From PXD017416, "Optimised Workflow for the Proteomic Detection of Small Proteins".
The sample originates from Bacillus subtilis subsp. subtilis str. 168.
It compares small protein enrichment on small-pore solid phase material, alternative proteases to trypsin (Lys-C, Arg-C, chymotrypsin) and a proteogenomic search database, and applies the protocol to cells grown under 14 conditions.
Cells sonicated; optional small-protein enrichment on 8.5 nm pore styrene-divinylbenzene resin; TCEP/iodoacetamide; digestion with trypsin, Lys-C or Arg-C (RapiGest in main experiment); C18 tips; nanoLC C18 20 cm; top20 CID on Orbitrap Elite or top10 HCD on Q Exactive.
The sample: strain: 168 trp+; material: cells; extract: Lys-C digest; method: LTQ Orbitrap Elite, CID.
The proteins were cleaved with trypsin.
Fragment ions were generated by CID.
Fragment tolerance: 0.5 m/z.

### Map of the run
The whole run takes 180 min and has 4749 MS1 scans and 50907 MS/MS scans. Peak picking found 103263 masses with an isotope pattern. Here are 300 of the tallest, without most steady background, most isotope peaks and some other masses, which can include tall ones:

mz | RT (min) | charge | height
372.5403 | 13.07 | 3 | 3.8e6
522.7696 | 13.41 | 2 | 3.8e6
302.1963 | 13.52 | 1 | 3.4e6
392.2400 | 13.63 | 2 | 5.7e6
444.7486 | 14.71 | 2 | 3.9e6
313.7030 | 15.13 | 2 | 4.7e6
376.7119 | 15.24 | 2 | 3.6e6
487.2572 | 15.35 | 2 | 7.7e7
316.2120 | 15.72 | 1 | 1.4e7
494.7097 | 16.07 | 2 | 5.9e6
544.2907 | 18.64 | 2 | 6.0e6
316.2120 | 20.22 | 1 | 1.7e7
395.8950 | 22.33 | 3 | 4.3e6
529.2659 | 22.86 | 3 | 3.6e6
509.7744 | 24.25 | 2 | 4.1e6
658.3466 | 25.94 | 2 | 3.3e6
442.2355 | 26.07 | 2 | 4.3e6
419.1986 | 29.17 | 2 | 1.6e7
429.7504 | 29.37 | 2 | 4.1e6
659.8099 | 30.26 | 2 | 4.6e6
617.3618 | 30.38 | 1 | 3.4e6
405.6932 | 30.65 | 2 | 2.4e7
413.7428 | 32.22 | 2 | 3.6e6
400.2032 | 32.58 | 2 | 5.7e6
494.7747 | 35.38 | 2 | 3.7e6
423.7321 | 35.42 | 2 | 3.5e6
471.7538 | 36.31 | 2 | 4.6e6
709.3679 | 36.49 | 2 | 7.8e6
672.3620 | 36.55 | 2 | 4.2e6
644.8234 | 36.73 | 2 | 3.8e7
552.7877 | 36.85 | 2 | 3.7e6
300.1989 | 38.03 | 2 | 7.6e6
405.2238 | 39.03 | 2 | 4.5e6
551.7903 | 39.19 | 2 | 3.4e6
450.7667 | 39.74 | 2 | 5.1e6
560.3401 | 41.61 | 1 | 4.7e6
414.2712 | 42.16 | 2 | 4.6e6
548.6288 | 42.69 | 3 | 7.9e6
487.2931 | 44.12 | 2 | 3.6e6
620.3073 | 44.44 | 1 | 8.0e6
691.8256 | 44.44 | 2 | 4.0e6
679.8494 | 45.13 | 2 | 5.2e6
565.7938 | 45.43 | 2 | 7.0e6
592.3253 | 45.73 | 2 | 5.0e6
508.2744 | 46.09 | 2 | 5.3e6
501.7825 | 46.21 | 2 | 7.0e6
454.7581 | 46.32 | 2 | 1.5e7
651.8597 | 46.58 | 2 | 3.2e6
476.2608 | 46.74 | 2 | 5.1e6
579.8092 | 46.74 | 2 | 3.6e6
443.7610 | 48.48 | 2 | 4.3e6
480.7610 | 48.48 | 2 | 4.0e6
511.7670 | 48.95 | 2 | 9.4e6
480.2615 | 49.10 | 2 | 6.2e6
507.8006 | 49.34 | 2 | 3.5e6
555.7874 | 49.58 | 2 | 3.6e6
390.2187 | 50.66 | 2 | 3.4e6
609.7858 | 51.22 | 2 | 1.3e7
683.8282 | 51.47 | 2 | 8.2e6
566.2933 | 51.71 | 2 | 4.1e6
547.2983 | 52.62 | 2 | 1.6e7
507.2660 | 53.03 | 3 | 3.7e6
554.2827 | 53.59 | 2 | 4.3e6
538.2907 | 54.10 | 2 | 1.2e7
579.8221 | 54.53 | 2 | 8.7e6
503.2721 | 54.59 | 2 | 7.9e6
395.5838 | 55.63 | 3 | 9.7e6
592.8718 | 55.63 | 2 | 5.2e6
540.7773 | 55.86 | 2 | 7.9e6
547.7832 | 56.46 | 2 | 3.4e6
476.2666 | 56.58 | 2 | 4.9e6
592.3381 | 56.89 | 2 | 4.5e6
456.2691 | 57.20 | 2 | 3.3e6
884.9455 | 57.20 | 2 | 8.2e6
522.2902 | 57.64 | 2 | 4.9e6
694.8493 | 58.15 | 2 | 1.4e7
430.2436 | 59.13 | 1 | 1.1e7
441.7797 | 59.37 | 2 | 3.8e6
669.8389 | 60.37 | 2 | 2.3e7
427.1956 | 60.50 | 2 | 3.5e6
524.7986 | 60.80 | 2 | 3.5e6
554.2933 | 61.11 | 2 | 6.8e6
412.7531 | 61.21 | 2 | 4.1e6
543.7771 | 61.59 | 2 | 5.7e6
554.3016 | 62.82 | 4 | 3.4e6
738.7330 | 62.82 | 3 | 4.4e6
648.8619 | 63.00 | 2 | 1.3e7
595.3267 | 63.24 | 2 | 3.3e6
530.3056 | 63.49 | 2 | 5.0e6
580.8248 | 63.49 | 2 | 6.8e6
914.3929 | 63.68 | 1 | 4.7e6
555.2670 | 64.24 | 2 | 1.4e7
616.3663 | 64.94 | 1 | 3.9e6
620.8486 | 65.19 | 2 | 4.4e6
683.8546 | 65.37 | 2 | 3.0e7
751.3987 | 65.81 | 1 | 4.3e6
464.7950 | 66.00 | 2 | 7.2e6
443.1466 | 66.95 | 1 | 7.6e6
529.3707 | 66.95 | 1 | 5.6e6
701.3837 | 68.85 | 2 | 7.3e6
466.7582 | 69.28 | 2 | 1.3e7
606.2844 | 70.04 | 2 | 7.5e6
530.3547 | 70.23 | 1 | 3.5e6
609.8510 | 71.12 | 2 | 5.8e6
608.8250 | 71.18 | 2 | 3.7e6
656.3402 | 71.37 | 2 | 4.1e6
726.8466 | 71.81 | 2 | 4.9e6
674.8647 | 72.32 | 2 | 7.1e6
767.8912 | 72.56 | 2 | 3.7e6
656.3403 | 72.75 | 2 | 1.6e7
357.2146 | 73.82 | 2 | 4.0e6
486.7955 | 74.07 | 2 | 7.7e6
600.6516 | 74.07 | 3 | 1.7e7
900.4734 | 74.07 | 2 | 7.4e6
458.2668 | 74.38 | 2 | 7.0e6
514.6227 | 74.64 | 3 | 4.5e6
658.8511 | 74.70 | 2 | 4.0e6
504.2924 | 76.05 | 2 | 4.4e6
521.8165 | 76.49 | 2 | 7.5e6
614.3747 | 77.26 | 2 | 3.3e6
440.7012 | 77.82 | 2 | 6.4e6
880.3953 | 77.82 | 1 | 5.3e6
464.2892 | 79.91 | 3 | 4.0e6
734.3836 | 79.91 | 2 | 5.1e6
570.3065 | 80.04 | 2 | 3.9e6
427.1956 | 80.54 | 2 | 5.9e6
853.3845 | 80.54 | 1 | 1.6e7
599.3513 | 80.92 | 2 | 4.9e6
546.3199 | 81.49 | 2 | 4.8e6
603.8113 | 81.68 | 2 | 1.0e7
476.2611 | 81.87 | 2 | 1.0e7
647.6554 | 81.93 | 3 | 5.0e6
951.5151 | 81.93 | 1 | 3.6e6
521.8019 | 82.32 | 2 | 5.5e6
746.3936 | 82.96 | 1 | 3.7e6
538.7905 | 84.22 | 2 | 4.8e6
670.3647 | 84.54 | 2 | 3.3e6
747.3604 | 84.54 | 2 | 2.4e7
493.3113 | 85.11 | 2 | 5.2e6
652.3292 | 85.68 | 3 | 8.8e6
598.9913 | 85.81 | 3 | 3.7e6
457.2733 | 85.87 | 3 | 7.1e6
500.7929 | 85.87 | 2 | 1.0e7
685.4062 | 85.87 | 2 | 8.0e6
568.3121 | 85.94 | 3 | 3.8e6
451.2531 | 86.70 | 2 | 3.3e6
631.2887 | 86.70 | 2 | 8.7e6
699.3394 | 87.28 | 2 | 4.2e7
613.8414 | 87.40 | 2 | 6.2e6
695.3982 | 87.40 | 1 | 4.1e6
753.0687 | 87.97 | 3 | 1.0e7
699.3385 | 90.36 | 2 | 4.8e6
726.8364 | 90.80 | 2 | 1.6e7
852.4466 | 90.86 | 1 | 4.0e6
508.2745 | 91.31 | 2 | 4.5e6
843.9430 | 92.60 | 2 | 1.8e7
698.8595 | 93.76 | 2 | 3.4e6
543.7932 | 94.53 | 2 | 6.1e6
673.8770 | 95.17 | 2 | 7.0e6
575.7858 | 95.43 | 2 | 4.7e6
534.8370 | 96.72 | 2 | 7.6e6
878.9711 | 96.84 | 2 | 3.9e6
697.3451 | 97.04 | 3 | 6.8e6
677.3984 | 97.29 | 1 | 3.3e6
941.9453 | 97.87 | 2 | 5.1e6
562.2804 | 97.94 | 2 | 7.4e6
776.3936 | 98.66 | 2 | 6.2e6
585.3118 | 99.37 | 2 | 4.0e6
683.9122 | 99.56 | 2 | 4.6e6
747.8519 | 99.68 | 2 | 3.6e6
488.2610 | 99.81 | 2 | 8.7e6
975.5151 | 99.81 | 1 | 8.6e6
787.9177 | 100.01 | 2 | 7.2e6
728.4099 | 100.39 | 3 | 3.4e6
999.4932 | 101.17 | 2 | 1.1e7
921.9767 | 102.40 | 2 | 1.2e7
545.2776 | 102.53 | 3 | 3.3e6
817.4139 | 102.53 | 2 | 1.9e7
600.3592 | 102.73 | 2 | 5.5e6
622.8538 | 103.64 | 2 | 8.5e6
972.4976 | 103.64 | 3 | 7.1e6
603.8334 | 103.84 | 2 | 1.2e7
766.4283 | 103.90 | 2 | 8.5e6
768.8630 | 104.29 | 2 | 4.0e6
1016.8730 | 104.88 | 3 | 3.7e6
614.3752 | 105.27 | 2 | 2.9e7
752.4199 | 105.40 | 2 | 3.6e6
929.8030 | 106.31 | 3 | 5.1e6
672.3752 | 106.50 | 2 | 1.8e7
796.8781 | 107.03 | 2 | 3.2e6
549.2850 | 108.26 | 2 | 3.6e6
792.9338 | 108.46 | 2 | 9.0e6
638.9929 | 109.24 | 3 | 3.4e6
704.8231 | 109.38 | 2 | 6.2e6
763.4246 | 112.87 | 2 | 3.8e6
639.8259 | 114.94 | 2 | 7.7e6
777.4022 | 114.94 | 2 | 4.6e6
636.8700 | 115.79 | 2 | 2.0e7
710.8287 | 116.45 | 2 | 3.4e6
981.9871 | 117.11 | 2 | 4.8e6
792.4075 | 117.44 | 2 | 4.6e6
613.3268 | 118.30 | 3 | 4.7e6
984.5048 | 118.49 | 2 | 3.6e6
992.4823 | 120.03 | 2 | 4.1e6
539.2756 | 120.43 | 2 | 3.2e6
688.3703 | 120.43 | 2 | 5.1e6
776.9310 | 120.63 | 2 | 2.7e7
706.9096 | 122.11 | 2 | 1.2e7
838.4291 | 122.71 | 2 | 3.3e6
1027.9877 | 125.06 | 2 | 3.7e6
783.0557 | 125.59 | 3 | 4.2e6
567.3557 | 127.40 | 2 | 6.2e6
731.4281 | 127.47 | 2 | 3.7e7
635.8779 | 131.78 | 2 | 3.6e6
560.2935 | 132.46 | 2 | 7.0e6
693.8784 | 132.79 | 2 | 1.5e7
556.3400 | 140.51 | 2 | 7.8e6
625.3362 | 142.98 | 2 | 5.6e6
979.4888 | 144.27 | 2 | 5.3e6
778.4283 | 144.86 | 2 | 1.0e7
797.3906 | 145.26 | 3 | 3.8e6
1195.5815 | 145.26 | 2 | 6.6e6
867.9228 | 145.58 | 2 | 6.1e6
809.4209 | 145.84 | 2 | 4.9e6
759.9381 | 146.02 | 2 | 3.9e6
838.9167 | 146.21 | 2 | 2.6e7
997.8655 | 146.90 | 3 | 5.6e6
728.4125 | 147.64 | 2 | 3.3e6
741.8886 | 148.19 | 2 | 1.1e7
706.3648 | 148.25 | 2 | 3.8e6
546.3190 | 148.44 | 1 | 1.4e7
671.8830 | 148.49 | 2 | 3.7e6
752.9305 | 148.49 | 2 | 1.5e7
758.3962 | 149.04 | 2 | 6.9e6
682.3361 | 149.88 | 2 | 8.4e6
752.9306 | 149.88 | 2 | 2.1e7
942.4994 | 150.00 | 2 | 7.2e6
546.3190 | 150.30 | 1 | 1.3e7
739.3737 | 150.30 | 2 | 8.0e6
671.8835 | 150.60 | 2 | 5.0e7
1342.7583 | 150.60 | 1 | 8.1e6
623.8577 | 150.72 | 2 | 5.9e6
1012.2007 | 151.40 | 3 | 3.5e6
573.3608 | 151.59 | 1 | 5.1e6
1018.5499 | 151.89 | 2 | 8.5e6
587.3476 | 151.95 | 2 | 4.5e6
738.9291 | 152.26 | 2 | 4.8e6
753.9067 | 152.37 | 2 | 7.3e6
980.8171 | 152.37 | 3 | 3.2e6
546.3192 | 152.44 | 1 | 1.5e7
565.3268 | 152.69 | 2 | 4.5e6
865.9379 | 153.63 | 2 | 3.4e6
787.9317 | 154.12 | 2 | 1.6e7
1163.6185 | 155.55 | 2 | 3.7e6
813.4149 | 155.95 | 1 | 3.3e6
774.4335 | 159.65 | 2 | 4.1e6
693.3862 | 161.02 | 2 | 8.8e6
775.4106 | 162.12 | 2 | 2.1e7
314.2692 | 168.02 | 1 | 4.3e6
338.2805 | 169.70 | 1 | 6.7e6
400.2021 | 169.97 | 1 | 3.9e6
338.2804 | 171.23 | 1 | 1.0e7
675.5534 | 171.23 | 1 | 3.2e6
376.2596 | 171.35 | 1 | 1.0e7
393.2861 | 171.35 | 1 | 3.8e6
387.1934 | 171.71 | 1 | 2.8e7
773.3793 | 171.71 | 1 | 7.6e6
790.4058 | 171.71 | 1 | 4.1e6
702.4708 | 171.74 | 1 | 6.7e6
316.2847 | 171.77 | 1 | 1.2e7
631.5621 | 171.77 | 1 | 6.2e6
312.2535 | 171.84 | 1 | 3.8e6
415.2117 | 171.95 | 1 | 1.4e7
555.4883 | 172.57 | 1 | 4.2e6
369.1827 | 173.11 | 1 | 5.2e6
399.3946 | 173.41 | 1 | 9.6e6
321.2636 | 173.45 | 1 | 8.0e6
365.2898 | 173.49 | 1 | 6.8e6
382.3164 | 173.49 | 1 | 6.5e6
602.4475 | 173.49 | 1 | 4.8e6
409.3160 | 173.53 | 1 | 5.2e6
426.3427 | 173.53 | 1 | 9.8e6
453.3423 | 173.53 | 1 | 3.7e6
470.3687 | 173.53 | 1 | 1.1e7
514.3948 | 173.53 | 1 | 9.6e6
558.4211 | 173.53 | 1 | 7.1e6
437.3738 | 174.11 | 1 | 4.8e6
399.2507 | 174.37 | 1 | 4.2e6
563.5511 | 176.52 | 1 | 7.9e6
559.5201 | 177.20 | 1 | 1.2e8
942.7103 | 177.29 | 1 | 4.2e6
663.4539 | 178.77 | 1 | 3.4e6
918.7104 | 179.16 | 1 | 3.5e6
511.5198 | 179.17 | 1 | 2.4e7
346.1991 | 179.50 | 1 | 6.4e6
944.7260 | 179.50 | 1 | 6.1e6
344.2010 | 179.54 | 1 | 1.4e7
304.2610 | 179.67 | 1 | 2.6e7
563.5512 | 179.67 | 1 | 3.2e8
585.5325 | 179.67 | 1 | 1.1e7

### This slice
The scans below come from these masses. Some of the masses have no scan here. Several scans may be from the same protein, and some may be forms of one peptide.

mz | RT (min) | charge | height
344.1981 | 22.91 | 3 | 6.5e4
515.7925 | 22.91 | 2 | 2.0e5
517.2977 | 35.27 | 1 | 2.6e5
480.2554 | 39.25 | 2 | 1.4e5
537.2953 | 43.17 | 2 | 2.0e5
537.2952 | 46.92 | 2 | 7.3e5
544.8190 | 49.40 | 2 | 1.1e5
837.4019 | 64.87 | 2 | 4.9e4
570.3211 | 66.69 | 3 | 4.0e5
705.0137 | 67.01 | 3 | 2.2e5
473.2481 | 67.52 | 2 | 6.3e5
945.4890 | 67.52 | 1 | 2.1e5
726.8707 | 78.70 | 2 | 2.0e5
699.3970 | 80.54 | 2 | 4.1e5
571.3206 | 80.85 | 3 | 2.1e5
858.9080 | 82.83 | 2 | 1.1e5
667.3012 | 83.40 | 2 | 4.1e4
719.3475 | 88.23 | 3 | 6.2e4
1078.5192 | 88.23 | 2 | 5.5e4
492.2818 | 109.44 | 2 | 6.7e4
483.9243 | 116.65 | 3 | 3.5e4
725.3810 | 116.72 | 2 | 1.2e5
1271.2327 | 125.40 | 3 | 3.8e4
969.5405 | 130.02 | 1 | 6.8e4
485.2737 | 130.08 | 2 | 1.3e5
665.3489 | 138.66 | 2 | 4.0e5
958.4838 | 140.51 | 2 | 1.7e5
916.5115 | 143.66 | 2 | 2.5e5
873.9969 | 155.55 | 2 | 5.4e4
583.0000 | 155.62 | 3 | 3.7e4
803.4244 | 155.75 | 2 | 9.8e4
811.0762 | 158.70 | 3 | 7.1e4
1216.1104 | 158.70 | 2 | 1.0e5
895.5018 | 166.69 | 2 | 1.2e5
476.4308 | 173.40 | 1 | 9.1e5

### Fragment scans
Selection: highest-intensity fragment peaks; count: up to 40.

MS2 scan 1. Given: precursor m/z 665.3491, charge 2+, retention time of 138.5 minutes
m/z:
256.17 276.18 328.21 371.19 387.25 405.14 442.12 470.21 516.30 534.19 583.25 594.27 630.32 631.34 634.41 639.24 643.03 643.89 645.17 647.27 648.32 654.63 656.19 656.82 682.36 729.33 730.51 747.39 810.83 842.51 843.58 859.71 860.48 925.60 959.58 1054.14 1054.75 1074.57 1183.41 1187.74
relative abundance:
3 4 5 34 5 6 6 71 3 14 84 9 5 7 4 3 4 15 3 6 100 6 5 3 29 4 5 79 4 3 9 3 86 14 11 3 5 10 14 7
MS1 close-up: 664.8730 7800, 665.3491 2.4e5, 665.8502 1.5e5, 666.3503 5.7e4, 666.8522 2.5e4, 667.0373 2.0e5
Annotated peaks:
276.18  y2
405.14  y3
534.19  y4
648.32  y5
747.39  y6
860.48  y7
959.58  y8
1074.57  y9
1187.74  y10
594.27  y10(2+)
256.17  b2
371.19  b3
470.21  b4
583.25  b5
682.36  b6
925.60  b8
1054.75  b9
1183.41  b10
387.25  y3-18
516.30  y4-18
630.32  y5-18
631.34  y5-17
729.33  y6-18
842.51  y7-18
843.58  y7-17
Proposed peptide: (+43.01)-VLDVIVNEEEK [good, 90%]
From: Transcription termination/antitermination protein NusA (nusA, P32727)

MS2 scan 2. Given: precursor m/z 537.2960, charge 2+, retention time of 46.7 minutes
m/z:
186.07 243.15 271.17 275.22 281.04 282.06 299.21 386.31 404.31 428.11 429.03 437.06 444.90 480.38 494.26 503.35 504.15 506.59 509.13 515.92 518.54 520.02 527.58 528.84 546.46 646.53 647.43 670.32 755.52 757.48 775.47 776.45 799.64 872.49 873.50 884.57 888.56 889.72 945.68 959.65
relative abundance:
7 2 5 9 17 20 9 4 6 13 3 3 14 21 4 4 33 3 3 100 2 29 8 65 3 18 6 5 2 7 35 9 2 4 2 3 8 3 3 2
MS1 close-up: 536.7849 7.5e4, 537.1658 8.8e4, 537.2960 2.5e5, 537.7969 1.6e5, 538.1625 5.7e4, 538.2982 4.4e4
Annotated peaks:
275.22  y2
404.31  y3
646.53  y5
775.47  y6
888.56  y7
444.90  y7(2+)
959.65  y8
480.38  y8(2+)
186.07  b2
299.21  b3
428.11  b4
670.32  b6
386.31  y3-18
757.48  y6-18
281.04  b3-18
271.17  a3
429.03  b4 M+1
647.43  y5 M+1
776.45  y6 M+1
889.72  y7 M+1
Proposed peptide: (+43.01)-AAIELEEKK [good, 85%] / none of these [speculative, 15%]
From: SPbeta prophage-derived stress response protein SCP1 (yorD, P68575)

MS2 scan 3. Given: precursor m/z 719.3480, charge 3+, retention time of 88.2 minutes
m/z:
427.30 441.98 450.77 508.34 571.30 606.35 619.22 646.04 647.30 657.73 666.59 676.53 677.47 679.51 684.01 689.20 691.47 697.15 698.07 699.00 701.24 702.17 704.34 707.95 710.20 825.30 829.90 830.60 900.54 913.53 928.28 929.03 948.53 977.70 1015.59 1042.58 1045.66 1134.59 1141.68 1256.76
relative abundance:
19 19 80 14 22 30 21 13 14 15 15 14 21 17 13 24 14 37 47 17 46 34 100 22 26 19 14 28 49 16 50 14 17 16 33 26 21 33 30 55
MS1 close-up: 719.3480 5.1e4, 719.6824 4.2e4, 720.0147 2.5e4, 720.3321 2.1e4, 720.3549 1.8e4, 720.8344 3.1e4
Annotated peaks: none made
Proposed peptide: no peptide assigned

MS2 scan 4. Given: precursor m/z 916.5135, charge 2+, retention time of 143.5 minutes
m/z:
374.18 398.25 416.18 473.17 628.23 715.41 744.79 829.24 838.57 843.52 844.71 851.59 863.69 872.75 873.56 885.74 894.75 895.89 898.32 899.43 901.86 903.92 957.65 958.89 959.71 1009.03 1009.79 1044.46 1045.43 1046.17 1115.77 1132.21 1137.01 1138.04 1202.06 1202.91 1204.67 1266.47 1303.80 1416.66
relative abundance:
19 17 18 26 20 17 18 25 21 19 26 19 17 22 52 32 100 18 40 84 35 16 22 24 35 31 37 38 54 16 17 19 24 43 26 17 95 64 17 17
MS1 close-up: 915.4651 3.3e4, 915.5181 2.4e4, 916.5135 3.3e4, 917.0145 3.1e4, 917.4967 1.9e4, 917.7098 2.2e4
Annotated peaks: none made
Proposed peptide: not identified

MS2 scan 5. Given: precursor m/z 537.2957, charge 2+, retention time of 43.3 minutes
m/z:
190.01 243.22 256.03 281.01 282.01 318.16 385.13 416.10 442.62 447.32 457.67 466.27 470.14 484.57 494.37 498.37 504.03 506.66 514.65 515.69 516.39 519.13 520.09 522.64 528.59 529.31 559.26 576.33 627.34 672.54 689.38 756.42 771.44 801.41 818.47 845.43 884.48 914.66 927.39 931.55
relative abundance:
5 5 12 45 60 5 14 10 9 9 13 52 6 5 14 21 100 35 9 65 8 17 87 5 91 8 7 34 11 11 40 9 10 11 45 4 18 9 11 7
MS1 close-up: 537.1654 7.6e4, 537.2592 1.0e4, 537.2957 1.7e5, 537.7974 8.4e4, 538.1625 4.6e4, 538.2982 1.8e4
Annotated peaks: none made
Proposed peptide: unassigned

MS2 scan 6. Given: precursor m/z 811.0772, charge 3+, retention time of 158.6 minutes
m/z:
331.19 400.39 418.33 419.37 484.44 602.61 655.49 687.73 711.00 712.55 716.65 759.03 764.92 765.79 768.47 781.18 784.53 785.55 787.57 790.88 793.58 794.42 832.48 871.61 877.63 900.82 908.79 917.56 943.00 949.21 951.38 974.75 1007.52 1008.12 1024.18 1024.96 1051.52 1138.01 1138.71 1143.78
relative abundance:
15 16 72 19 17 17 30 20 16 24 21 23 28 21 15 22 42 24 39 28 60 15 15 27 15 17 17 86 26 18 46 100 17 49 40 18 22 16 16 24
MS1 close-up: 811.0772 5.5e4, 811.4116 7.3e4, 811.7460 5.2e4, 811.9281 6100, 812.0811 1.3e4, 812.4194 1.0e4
Annotated peaks:
331.19  y3
418.33  y4
602.61  y6
716.65  y7
787.57  y8
781.18  y15(2+)
917.56  y17(2+)
974.75  y18(2+)
1024.18  y19(2+)
484.44  b4
784.53  b6
871.61  b7
951.38  b17(2+)
1007.52  b18(2+)
400.39  y4-18
419.37  y4 M+1
785.55  b6 M+1
Proposed peptide: (+43.01)-IDIVNWSSDPVEFVANALSPSK [good, 85%] / none of these [speculative, 15%]
From: Transcription termination/antitermination protein NusA (nusA, P32727)

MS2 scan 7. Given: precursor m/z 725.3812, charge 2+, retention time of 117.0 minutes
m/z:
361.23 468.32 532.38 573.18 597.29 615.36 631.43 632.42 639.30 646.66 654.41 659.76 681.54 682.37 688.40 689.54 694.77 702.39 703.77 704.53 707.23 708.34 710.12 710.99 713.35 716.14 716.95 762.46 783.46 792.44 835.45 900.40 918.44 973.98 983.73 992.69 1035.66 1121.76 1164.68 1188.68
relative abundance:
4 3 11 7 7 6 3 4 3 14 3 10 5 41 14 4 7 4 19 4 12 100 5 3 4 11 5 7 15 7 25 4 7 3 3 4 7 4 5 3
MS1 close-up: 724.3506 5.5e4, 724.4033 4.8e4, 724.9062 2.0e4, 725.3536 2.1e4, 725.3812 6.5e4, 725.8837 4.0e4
Annotated peaks:
361.23  y3
532.38  y4
631.43  y5
688.40  y6
835.45  y7
1035.66  y9
1164.68  y10
632.42  y11(2+)
615.36  b6
762.46  b7
918.44  b9
1188.68  b11
597.29  b6-18
900.40  b9-18
716.14  precursor-18(2+)
689.54  y6 M+1
Proposed peptide: DAVESIFGVK(+43.01)VDK [good, 90%]
From: Large ribosomal subunit protein uL23 (rplW, P42924)

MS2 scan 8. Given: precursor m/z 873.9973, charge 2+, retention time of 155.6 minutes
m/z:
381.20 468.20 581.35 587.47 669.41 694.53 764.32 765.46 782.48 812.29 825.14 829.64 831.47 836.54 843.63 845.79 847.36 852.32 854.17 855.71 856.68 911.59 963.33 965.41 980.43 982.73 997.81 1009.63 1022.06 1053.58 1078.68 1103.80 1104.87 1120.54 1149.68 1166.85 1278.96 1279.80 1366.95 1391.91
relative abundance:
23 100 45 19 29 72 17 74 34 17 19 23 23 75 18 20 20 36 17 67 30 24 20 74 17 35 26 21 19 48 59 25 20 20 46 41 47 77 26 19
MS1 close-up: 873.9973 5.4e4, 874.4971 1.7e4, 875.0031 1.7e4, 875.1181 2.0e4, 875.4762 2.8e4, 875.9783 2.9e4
Annotated peaks:
381.20  y3
468.20  y4
581.35  y5
694.53  y6
765.46  y7
836.54  y8
965.41  y9
1078.68  y10
1149.68  y11
1391.91  y13
669.41  b6
782.48  b7
911.59  b8
982.73  b9
1053.58  b10
1166.85  b11
1279.80  b12
1366.95  b13
Proposed peptide: EIIIEAIEAALISAYK [firm, 99%]
From: Transcription termination/antitermination protein NusA (nusA, P32727)

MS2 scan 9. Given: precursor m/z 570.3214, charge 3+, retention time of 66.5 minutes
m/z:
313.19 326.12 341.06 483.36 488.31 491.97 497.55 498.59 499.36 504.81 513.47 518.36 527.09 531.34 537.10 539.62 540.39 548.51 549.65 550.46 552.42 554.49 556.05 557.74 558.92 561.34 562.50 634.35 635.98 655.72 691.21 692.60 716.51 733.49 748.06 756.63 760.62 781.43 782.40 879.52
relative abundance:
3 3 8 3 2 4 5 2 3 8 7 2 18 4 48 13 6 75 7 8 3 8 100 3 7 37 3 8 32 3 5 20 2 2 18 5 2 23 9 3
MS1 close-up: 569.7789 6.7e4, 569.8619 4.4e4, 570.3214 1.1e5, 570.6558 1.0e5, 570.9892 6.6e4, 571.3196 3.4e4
Annotated peaks:
527.09  y5
554.49  y10(2+)
635.98  y11(2+)
692.60  y12(2+)
756.63  y13(2+)
537.10  y14(3+)
326.12  b3
Proposed peptide: (+43.01)-GPQIYVSRTHPGLLK [fair, 75%] / none of these [speculative, 25%]
From: Transcription termination/antitermination protein NusA (nusA, P32727), if the peptide is right

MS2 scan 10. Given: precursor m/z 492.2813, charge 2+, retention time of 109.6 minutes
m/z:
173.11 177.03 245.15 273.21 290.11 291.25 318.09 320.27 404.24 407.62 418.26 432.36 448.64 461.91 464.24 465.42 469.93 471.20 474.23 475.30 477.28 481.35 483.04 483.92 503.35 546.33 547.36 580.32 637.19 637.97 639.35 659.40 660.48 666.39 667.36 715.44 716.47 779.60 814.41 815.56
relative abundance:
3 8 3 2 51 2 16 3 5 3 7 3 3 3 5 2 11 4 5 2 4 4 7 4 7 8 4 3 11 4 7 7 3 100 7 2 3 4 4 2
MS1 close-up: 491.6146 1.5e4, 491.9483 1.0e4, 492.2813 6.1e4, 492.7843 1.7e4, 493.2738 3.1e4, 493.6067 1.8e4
Annotated peaks:
404.24  y4
503.35  y5
666.39  y6
779.60  y7
318.09  b2
481.35  b3
580.32  b4
667.36  b5
177.03  a1
290.11  a2
639.35  a5
Proposed peptide: (+57.02)-FIYVSLGK [fair, 70%] / none of these [speculative, 30%]
From: Transcription termination/antitermination protein NusA (nusA, P32727), if the peptide is right

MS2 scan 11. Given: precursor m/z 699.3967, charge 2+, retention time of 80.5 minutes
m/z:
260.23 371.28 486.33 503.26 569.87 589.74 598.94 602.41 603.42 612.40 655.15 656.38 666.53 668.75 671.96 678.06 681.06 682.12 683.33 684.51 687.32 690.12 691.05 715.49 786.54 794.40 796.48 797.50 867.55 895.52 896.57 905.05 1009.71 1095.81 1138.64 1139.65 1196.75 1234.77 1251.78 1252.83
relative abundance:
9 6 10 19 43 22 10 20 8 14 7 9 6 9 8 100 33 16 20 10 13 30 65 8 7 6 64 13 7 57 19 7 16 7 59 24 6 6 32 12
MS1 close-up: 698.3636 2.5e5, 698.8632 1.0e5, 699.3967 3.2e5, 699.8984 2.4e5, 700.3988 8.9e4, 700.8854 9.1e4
Annotated peaks:
260.23  y2
503.26  y4
602.41  y5
715.49  y6
786.54  y7
612.40  b5
683.33  b6
796.48  b7
895.52  b8
1009.71  b9
1138.64  b10
569.87  b10(2+)
1251.78  b11
371.28  y3-18
486.33  y4-17
666.53  b6-17
1234.77  b11-17
867.55  a8
603.42  y5 M+1
684.51  b6 M+1
797.50  b7 M+1
1139.65  b10 M+1
1252.83  b11 M+1
Proposed peptide: (+43.01)-GQRVQAIVNELK [fair, 80%] / none of these [speculative, 20%]
From: Transcription termination/antitermination protein NusA (nusA, P32727), if the peptide is right

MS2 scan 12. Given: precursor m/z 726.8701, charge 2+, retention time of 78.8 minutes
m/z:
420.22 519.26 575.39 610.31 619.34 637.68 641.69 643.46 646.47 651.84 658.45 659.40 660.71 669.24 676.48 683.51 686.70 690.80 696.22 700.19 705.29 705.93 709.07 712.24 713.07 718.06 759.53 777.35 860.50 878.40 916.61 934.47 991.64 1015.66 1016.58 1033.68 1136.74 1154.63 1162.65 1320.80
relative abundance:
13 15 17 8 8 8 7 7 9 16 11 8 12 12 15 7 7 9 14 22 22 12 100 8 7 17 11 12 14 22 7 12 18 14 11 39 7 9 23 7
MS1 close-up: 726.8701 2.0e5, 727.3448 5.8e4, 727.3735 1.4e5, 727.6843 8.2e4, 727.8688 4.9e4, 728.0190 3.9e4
Annotated peaks:
420.22  y4
519.26  y5
777.35  y7
878.40  y8
991.64  y9
1154.63  y10
575.39  b5
676.48  b6
934.47  b8
1033.68  b9
1162.65  b10
1320.80  b12
860.50  y8-18
1136.74  y10-18
658.45  b6-18
916.61  b8-18
1015.66  b9-18
718.06  precursor-18(2+)
Proposed peptide: QVAYLTSK(+43.01)VEGTN [good, 90%]
From: SPbeta prophage-derived stress response protein SCP1 (yorD, P68575)

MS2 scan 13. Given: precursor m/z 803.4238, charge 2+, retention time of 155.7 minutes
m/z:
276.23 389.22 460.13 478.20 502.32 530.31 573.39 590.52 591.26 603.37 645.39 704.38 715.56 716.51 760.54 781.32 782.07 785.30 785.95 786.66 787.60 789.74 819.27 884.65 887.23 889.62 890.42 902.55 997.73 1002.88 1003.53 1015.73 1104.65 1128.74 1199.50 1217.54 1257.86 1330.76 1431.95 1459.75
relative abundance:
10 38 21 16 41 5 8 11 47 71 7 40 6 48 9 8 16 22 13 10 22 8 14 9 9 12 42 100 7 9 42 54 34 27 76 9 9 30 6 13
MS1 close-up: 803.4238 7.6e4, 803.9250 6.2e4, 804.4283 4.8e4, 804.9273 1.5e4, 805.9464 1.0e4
Annotated peaks:
276.23  y2
389.22  y3
502.32  y4
603.37  y5
716.51  y6
787.60  y7
902.55  y8
1015.73  y9
1128.74  y10
1257.86  y11
1431.95  y13
478.20  b4
591.26  b5
704.38  b6
819.27  b7
890.42  b8
1003.53  b9
1104.65  b10
1217.54  b11
1330.76  b12
1459.75  b13
997.73  y9-18
460.13  b4-18
573.39  b5-18
Proposed peptide: (+43.01)-MSSELLDALTILEK [good, 90%]
From: Transcription termination/antitermination protein NusA (nusA, P32727)

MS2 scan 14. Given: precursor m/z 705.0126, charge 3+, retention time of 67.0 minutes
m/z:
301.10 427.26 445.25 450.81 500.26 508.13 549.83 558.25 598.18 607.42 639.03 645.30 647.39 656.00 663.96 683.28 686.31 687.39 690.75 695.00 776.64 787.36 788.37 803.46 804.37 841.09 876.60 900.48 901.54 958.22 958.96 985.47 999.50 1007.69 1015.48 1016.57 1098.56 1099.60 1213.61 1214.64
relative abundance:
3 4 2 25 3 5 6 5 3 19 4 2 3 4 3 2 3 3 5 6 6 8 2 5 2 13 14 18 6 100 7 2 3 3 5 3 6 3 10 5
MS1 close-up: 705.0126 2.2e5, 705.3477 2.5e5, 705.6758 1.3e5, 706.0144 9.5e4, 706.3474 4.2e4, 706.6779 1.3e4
Annotated peaks:
301.10  y3
647.39  y6
803.46  y8
900.48  y9
450.81  y9(2+)
1015.48  y10
663.96  y13(2+)
787.36  b7
999.50  b9
1098.56  b10
549.83  b10(2+)
1213.61  b11
607.42  b11(2+)
656.00  b12(2+)
686.31  y7-18
788.37  b7 M+1
804.37  y8 M+1
901.54  y9 M+1
1016.57  y10 M+1
1099.60  b10 M+1
1214.64  b11 M+1
Proposed peptide: ISVRTDDPDVDPVGSC(+57.02)VGPK [good, 90%]
From: Transcription termination/antitermination protein NusA (nusA, P32727)

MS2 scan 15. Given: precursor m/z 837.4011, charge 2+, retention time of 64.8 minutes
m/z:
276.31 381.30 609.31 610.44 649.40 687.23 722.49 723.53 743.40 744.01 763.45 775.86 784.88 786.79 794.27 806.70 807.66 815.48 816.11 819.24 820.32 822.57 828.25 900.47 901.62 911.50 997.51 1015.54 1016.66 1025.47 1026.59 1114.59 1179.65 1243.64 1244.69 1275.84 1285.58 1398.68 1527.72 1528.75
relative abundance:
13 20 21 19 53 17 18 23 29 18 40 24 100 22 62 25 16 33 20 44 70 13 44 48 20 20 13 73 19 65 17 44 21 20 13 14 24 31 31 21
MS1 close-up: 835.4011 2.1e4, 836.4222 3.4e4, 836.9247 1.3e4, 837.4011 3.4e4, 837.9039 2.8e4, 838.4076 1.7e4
Annotated peaks:
276.31  y2
649.40  y5
763.45  y6
900.47  y7
1015.54  y8
1114.59  y9
1243.64  y10
743.40  y12(2+)
786.79  y13(2+)
911.50  b8
1025.47  b9
1285.58  b11
1398.68  b12
1527.72  b13
997.51  y8-18 or a9
828.25  precursor-18(2+)
901.62  y7 M+1
1016.66  y8 M+1
1026.59  b9 M+1
1244.69  y10 M+1
1528.75  b13 M+1
Proposed peptide: TSLEEVDHNPYLEK [firm, 99%]
From: Deoxyadenosine/deoxycytidine kinase (dck, P37529)

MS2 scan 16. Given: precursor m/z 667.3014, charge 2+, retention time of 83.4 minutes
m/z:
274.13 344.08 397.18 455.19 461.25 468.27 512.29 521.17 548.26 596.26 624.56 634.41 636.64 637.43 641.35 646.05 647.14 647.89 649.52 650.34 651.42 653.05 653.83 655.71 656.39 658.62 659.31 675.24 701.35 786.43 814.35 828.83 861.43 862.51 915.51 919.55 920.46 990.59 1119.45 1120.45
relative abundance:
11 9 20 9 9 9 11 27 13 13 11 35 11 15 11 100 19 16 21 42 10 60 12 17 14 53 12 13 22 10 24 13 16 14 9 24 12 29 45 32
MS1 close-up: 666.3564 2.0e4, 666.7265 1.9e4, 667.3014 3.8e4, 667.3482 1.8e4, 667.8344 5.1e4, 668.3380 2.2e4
Annotated peaks:
397.18  y3
512.29  y4
675.24  y5
861.43  y6
1119.45  y8
344.08  b3
659.31  b5
455.19  b4-18
641.35  b5-18
658.62  precursor-18(2+)
1120.45  y8 M+1
Proposed peptide: TLEEWYDYSK [firm, 99%]
From: Galactooligosaccharide-binding protein (ganS, O07009)

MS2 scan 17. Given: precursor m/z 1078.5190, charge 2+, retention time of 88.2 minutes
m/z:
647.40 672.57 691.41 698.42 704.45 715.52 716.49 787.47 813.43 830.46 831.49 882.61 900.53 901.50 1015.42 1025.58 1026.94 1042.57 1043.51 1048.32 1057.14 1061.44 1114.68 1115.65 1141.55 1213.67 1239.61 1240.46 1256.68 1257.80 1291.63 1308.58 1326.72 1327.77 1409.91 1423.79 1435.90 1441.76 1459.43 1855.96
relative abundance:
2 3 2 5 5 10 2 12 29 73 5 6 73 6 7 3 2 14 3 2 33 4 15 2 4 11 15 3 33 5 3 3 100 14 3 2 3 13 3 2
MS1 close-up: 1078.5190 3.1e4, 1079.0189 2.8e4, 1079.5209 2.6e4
Annotated peaks:
647.40  y6
704.45  y7
900.53  y9
1114.68  y11
1326.72  y13
1441.76  y14
715.52  b6
830.46  b7
1042.57  b9
1141.55  b10
1256.68  b11
1855.96  b17
882.61  y9-18
1308.58  y13-18
1423.79  y14-18
698.42  b6-17
813.43  b7-17
1025.58  b9-17
1239.61  b11-17
1435.90  b13-17
716.49  b6 M+1
831.49  b7 M+1
901.50  y9 M+1
1043.51  b9 M+1
1115.65  y11 M+1
1240.46  b11-17 M+1
1257.80  b11 M+1
1327.77  y13 M+1
Proposed peptide: (+43.01)-ISVRTDDPDVDPVGSC(+57.02)VGPK [speculative, 30%] / none of these [fair, 70%]
From: Transcription termination/antitermination protein NusA (nusA, P32727), if the peptide is right

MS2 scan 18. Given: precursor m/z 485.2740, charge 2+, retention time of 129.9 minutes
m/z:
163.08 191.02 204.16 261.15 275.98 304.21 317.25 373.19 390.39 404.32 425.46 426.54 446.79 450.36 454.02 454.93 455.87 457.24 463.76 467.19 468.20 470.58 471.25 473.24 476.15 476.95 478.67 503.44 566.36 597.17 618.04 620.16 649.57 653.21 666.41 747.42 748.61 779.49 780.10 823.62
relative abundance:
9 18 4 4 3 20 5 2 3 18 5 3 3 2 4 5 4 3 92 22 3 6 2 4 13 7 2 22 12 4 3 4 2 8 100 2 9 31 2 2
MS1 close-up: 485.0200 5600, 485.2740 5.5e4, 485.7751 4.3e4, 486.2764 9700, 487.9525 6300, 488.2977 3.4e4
Annotated peaks:
204.16  y2
317.25  y3
404.32  y4
503.44  y5
666.41  y6
779.49  y7
390.39  y7(2+)
191.02  b1
304.21  b2
467.19  b3
566.36  b4
163.08  a1
476.15  precursor-18(2+)
468.20  b3 M+1
Proposed peptide: (+43.01)-FIYVSLGK [good, 85%] / none of these [speculative, 15%]
From: Transcription termination/antitermination protein NusA (nusA, P32727)

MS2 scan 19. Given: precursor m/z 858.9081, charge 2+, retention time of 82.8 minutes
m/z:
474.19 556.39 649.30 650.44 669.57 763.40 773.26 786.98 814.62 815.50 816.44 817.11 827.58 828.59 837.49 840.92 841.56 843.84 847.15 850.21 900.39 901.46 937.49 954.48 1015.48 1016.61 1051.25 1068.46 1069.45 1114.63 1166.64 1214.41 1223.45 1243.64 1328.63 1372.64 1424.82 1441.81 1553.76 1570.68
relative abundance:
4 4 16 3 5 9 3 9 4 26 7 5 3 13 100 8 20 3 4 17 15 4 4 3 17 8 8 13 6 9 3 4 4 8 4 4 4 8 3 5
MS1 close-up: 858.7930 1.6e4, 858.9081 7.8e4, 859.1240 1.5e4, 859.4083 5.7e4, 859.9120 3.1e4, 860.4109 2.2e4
Relative to scan 15, the neutral mass is about 43.01 Da heavier. The peaks in common include scan 15's y5, y6, y7, y8, y9, y10 and y13(2+). Moved by the same mass: that scan's b8 to 954.48, b9 to 1068.46, b11 to 1328.63, b12 to 1441.81, b13 to 1570.68.
Annotated peaks:
649.30  y5
763.40  y6
900.39  y7
1015.48  y8
1114.63  y9
1243.64  y10
1372.64  y11
786.98  y13(2+)
474.19  b4
954.48  b8
1068.46  b9
1328.63  b11
1441.81  b12
1570.68  b13
1051.25  b9-17
1424.82  b12-17
1553.76  b13-17
850.21  precursor-18(2+)
650.44  y5 M+1
901.46  y7 M+1
1016.61  y8 M+1
1069.45  b9 M+1
Proposed peptide: (+43.01)-TSLEEVDHNPYLEK [good, 85%] / none of these [speculative, 15%]
From: Deoxyadenosine/deoxycytidine kinase (dck, P37529)

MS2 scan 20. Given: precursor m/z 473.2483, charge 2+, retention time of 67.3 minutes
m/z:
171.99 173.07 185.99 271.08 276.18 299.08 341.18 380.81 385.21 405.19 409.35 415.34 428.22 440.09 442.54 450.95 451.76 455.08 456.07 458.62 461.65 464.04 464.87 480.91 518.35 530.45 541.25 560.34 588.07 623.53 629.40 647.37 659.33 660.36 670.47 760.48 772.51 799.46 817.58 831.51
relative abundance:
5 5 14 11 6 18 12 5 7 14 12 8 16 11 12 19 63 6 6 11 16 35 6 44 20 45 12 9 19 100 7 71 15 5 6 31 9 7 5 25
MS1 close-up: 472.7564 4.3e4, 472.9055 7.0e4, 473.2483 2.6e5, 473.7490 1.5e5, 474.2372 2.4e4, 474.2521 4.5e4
Compared with scan 2, the neutral mass is about 128.10 Da lighter. Shared peaks include scan 2's b2, b3, b4 and b6. Shifted by that mass, divided by the ion's charge: scan 2's y3 to 276.18 (y2 here), y5 to 518.35 (y4 here), y6 to 647.37 (y5 here), y7 to 760.48 (y6 here), y7(2+) to 380.81 (y6(2+) here).
Annotated peaks:
276.18  y2
405.19  y3
518.35  y4
647.37  y5
760.48  y6
380.81  y6(2+)
831.51  y7
185.99  b2
299.08  b3
428.22  b4
541.25  b5
670.47  b6
799.46  b7
629.40  y5-18
271.08  a3
464.04  precursor-18(2+)
Proposed peptide: (+43.01)-AAIELEEK [good, 85%] / none of these [speculative, 15%]
From: SPbeta prophage-derived stress response protein SCP1 (yorD, P68575)

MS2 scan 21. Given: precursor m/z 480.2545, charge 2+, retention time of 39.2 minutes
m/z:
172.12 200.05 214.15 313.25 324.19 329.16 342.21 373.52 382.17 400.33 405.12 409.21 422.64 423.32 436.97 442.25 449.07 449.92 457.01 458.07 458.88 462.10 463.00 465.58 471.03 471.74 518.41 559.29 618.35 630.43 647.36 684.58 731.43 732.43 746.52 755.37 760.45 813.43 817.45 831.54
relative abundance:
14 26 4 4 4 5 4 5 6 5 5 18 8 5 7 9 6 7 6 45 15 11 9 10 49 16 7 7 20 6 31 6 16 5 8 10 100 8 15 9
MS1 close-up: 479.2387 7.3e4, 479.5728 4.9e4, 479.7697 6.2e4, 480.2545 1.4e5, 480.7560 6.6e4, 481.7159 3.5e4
Relative to scan 20, this peptide measures about 14.01 Da heavier. The peaks in common include scan 20's y3, y4, y5, y6 and y7. Shifted by that mass: scan 20's b2 to 200.05, b3 to 313.25, b4 to 442.25.
Annotated peaks:
405.12  y3
518.41  y4
647.36  y5
324.19  y5(2+)
760.45  y6
831.54  y7
200.05  b2
313.25  b3
442.25  b4
630.43  y5-17
172.12  a2
471.03  precursor-18(2+)
Proposed peptide: (+57.02)-AAIELEEK [fair, 75%] / none of these [speculative, 25%]
From: SPbeta prophage-derived stress response protein SCP1 (yorD, P68575), if the peptide is right

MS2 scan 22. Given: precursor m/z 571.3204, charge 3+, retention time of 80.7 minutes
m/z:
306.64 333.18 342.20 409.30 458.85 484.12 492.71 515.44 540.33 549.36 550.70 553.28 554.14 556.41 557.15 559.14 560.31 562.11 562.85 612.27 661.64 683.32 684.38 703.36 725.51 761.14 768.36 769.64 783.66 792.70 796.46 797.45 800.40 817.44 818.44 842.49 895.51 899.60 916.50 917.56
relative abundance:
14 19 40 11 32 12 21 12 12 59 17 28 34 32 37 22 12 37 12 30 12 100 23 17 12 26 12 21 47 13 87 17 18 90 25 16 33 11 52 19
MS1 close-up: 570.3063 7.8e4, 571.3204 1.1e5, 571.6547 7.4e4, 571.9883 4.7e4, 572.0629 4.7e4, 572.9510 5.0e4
Annotated peaks:
333.18  y3
703.36  y6
817.44  y7
409.30  y7(2+)
916.50  y8
458.85  y8(2+)
515.44  y9(2+)
550.70  y10(2+)
484.12  b4
612.27  b5
306.64  b5(2+)
683.32  b6
342.20  b6(2+)
796.46  b7
895.51  b8
783.66  b14(2+)
800.40  y7-17
684.38  b6 M+1
797.45  b7 M+1
818.44  y7 M+1
917.56  y8 M+1
Proposed peptide: (+43.01)-GQRVQAIVNELKGEK [fair, 80%] / none of these [speculative, 20%]
From: Transcription termination/antitermination protein NusA (nusA, P32727), if the peptide is right

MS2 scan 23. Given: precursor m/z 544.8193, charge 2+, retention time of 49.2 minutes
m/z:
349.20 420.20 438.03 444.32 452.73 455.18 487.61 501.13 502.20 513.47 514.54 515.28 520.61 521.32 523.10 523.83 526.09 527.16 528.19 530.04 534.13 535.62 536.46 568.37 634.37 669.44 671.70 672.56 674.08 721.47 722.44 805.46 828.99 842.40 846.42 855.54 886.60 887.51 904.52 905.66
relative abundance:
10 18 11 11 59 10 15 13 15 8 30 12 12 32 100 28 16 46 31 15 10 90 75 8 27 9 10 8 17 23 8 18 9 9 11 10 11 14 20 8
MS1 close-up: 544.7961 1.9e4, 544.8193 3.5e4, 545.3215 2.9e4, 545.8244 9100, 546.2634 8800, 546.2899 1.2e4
Annotated peaks:
349.20  y3
420.20  y4
521.32  y5
634.37  y6
805.46  y7
904.52  y8
452.73  y8(2+)
455.18  b4
568.37  b5
669.44  b6
855.54  b8
887.51  y8-17
535.62  precursor-18(2+)
905.66  y8 M+1
Proposed peptide: AIVK(+43.01)LTADSK [good, 90%]
From: Large ribosomal subunit protein uL23 (rplW, P42924)

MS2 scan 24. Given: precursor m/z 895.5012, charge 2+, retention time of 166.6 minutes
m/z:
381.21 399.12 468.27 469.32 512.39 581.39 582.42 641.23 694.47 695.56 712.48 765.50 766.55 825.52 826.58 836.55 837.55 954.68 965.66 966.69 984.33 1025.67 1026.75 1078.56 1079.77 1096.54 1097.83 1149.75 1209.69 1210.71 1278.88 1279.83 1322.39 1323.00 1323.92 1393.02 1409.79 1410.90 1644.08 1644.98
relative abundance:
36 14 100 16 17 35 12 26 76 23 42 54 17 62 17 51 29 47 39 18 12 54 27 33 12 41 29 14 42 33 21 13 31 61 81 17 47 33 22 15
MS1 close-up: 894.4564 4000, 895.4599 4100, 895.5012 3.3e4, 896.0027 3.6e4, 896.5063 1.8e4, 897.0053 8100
Compared with scan 8, the neutral mass is about 43.01 Da heavier. Shared peaks include that scan's y4, y5, y6, y7, y8, y9, y10 and y11. Shifted by that mass: scan 8's b6 to 712.48, b7 to 825.52, b8 to 954.68, b9 to 1025.67, b10 to 1096.54.
Annotated peaks:
381.21  y3
468.27  y4
581.39  y5
694.47  y6
765.50  y7
836.55  y8
965.66  y9
1078.56  y10
1149.75  y11
1278.88  y12
399.12  b3
512.39  b4
641.23  b5
712.48  b6
825.52  b7
954.68  b8
1025.67  b9
1096.54  b10
1209.69  b11
1323.00  b12
1409.79  b13
1644.08  b15
469.32  y4 M+1
582.42  y5 M+1
695.56  y6 M+1
766.55  y7 M+1
826.58  b7 M+1
837.55  y8 M+1
966.69  y9 M+1
1026.75  b9 M+1
1210.71  b11 M+1
1279.83  y12 M+1
1410.90  b13 M+1
1644.98  b15 M+1
Proposed peptide: (+43.01)-EIIIEAIEAALISAYK [good, 90%]
From: Transcription termination/antitermination protein NusA (nusA, P32727)

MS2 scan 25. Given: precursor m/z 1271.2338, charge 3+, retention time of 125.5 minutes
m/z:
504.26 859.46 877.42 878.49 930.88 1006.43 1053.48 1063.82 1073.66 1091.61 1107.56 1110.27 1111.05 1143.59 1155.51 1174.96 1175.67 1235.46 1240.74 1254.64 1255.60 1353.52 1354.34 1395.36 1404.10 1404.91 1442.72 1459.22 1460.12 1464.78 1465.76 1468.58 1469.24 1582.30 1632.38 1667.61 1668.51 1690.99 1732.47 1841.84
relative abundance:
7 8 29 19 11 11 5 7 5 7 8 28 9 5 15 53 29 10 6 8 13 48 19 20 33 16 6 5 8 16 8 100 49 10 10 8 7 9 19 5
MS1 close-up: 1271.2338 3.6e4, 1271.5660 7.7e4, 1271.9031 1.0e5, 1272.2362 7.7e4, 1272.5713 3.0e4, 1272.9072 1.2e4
Annotated peaks:
877.42  y8
1006.43  y9
1107.56  y10
1254.64  y11
1464.78  y13
1240.74  y21(2+)
504.26  b5
1235.46  b11
930.88  b16(2+)
1110.27  b19(2+)
1174.96  b20(2+)
1353.52  b23(2+)
1404.10  b24(2+)
1468.58  b25(2+)
1667.61  b29(2+)
859.46  y8-18
1841.84  b16-18
1459.22  b25-18(2+)
878.49  y8 M+1
1465.76  y13 M+1
Proposed peptide: SETDARELGIYPRELEEDDEPLFTEPETAESDE [good, 90%]
From: Transcription termination/antitermination protein NusA (nusA, P32727)

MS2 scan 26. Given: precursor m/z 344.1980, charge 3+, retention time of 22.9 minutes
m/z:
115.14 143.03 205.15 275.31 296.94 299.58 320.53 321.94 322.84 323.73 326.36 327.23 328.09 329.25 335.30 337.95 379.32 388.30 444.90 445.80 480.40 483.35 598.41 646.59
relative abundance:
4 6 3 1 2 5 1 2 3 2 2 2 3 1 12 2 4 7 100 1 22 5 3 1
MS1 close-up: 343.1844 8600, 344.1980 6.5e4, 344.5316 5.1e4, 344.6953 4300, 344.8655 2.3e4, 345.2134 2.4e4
Annotated peaks:
388.30  y6(2+)
444.90  y7(2+)
143.03  b2
115.14  a2
480.40  y8(2+) or b5-18
Proposed peptide: AAIELEEKK [firm, 99%]
From: SPbeta prophage-derived stress response protein SCP1 (yorD, P68575)

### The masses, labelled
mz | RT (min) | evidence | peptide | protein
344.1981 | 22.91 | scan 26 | AAIELEEKK | yorD
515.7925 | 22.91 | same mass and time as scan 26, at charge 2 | AAIELEEKK | yorD
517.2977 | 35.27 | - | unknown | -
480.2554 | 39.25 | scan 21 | (+57.02)-AAIELEEK (uncertain) | yorD, if the peptide is right
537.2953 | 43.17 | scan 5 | unknown | -
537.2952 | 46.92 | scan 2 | (+43.01)-AAIELEEKK | yorD
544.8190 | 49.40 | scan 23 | AIVK(+43.01)LTADSK | rplW
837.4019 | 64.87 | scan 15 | TSLEEVDHNPYLEK | dck
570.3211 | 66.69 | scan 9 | (+43.01)-GPQIYVSRTHPGLLK (uncertain) | nusA, if the peptide is right
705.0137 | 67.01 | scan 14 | ISVRTDDPDVDPVGSC(+57.02)VGPK | nusA
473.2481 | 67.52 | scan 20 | (+43.01)-AAIELEEK | yorD
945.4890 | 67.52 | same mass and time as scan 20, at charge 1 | (+43.01)-AAIELEEK | yorD
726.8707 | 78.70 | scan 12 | QVAYLTSK(+43.01)VEGTN | yorD
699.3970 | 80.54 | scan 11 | (+43.01)-GQRVQAIVNELK (uncertain) | nusA, if the peptide is right
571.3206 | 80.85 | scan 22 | (+43.01)-GQRVQAIVNELKGEK (uncertain) | nusA, if the peptide is right
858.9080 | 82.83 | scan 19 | (+43.01)-TSLEEVDHNPYLEK | dck
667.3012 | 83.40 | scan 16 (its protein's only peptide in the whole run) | TLEEWYDYSK | ganS (rests on one peptide)
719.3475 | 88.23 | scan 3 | unknown | -
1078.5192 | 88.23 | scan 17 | (+43.01)-ISVRTDDPDVDPVGSC(+57.02)VGPK (only a guess) | nusA, if the peptide is right
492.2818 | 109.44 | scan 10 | (+57.02)-FIYVSLGK (uncertain) | nusA, if the peptide is right
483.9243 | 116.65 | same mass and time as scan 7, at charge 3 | DAVESIFGVK(+43.01)VDK | rplW
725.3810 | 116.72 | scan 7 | DAVESIFGVK(+43.01)VDK | rplW
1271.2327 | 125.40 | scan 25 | SETDARELGIYPRELEEDDEPLFTEPETAESDE | nusA
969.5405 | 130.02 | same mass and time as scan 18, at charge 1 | (+43.01)-FIYVSLGK | nusA
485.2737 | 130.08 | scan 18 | (+43.01)-FIYVSLGK | nusA
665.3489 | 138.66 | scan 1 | (+43.01)-VLDVIVNEEEK | nusA
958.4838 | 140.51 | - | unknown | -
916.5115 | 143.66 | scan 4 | unknown | -
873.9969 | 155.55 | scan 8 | EIIIEAIEAALISAYK | nusA
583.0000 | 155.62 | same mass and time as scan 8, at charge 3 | EIIIEAIEAALISAYK | nusA
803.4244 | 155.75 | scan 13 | (+43.01)-MSSELLDALTILEK | nusA
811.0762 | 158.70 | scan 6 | (+43.01)-IDIVNWSSDPVEFVANALSPSK | nusA
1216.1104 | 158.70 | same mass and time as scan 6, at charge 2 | (+43.01)-IDIVNWSSDPVEFVANALSPSK | nusA
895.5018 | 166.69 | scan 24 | (+43.01)-EIIIEAIEAALISAYK | nusA
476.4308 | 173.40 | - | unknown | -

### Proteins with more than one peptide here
- Scans 1, 6, 8, 13, 14, 18, 24 and 25: 7 peptides of Transcription termination/antitermination protein NusA (nusA, P32727). These scans cover residues 1-14, 21-36, 149-156, 235-254, 270-302 and 339-371 of its 371 residues. Scans 9, 10, 11, 17 and 22 may belong here too.
- Scans 2, 12, 20 and 26: 3 peptides of SPbeta prophage-derived stress response protein SCP1 (yorD, P68575). These scans cover residues 66-74 and 92-104 of its 104 residues. Scan 21 may belong here too.
- Scans 7 and 23: 2 peptides of Large ribosomal subunit protein uL23 (rplW, P42924). These scans cover residues 41-53 and 79-88 of its 95 residues.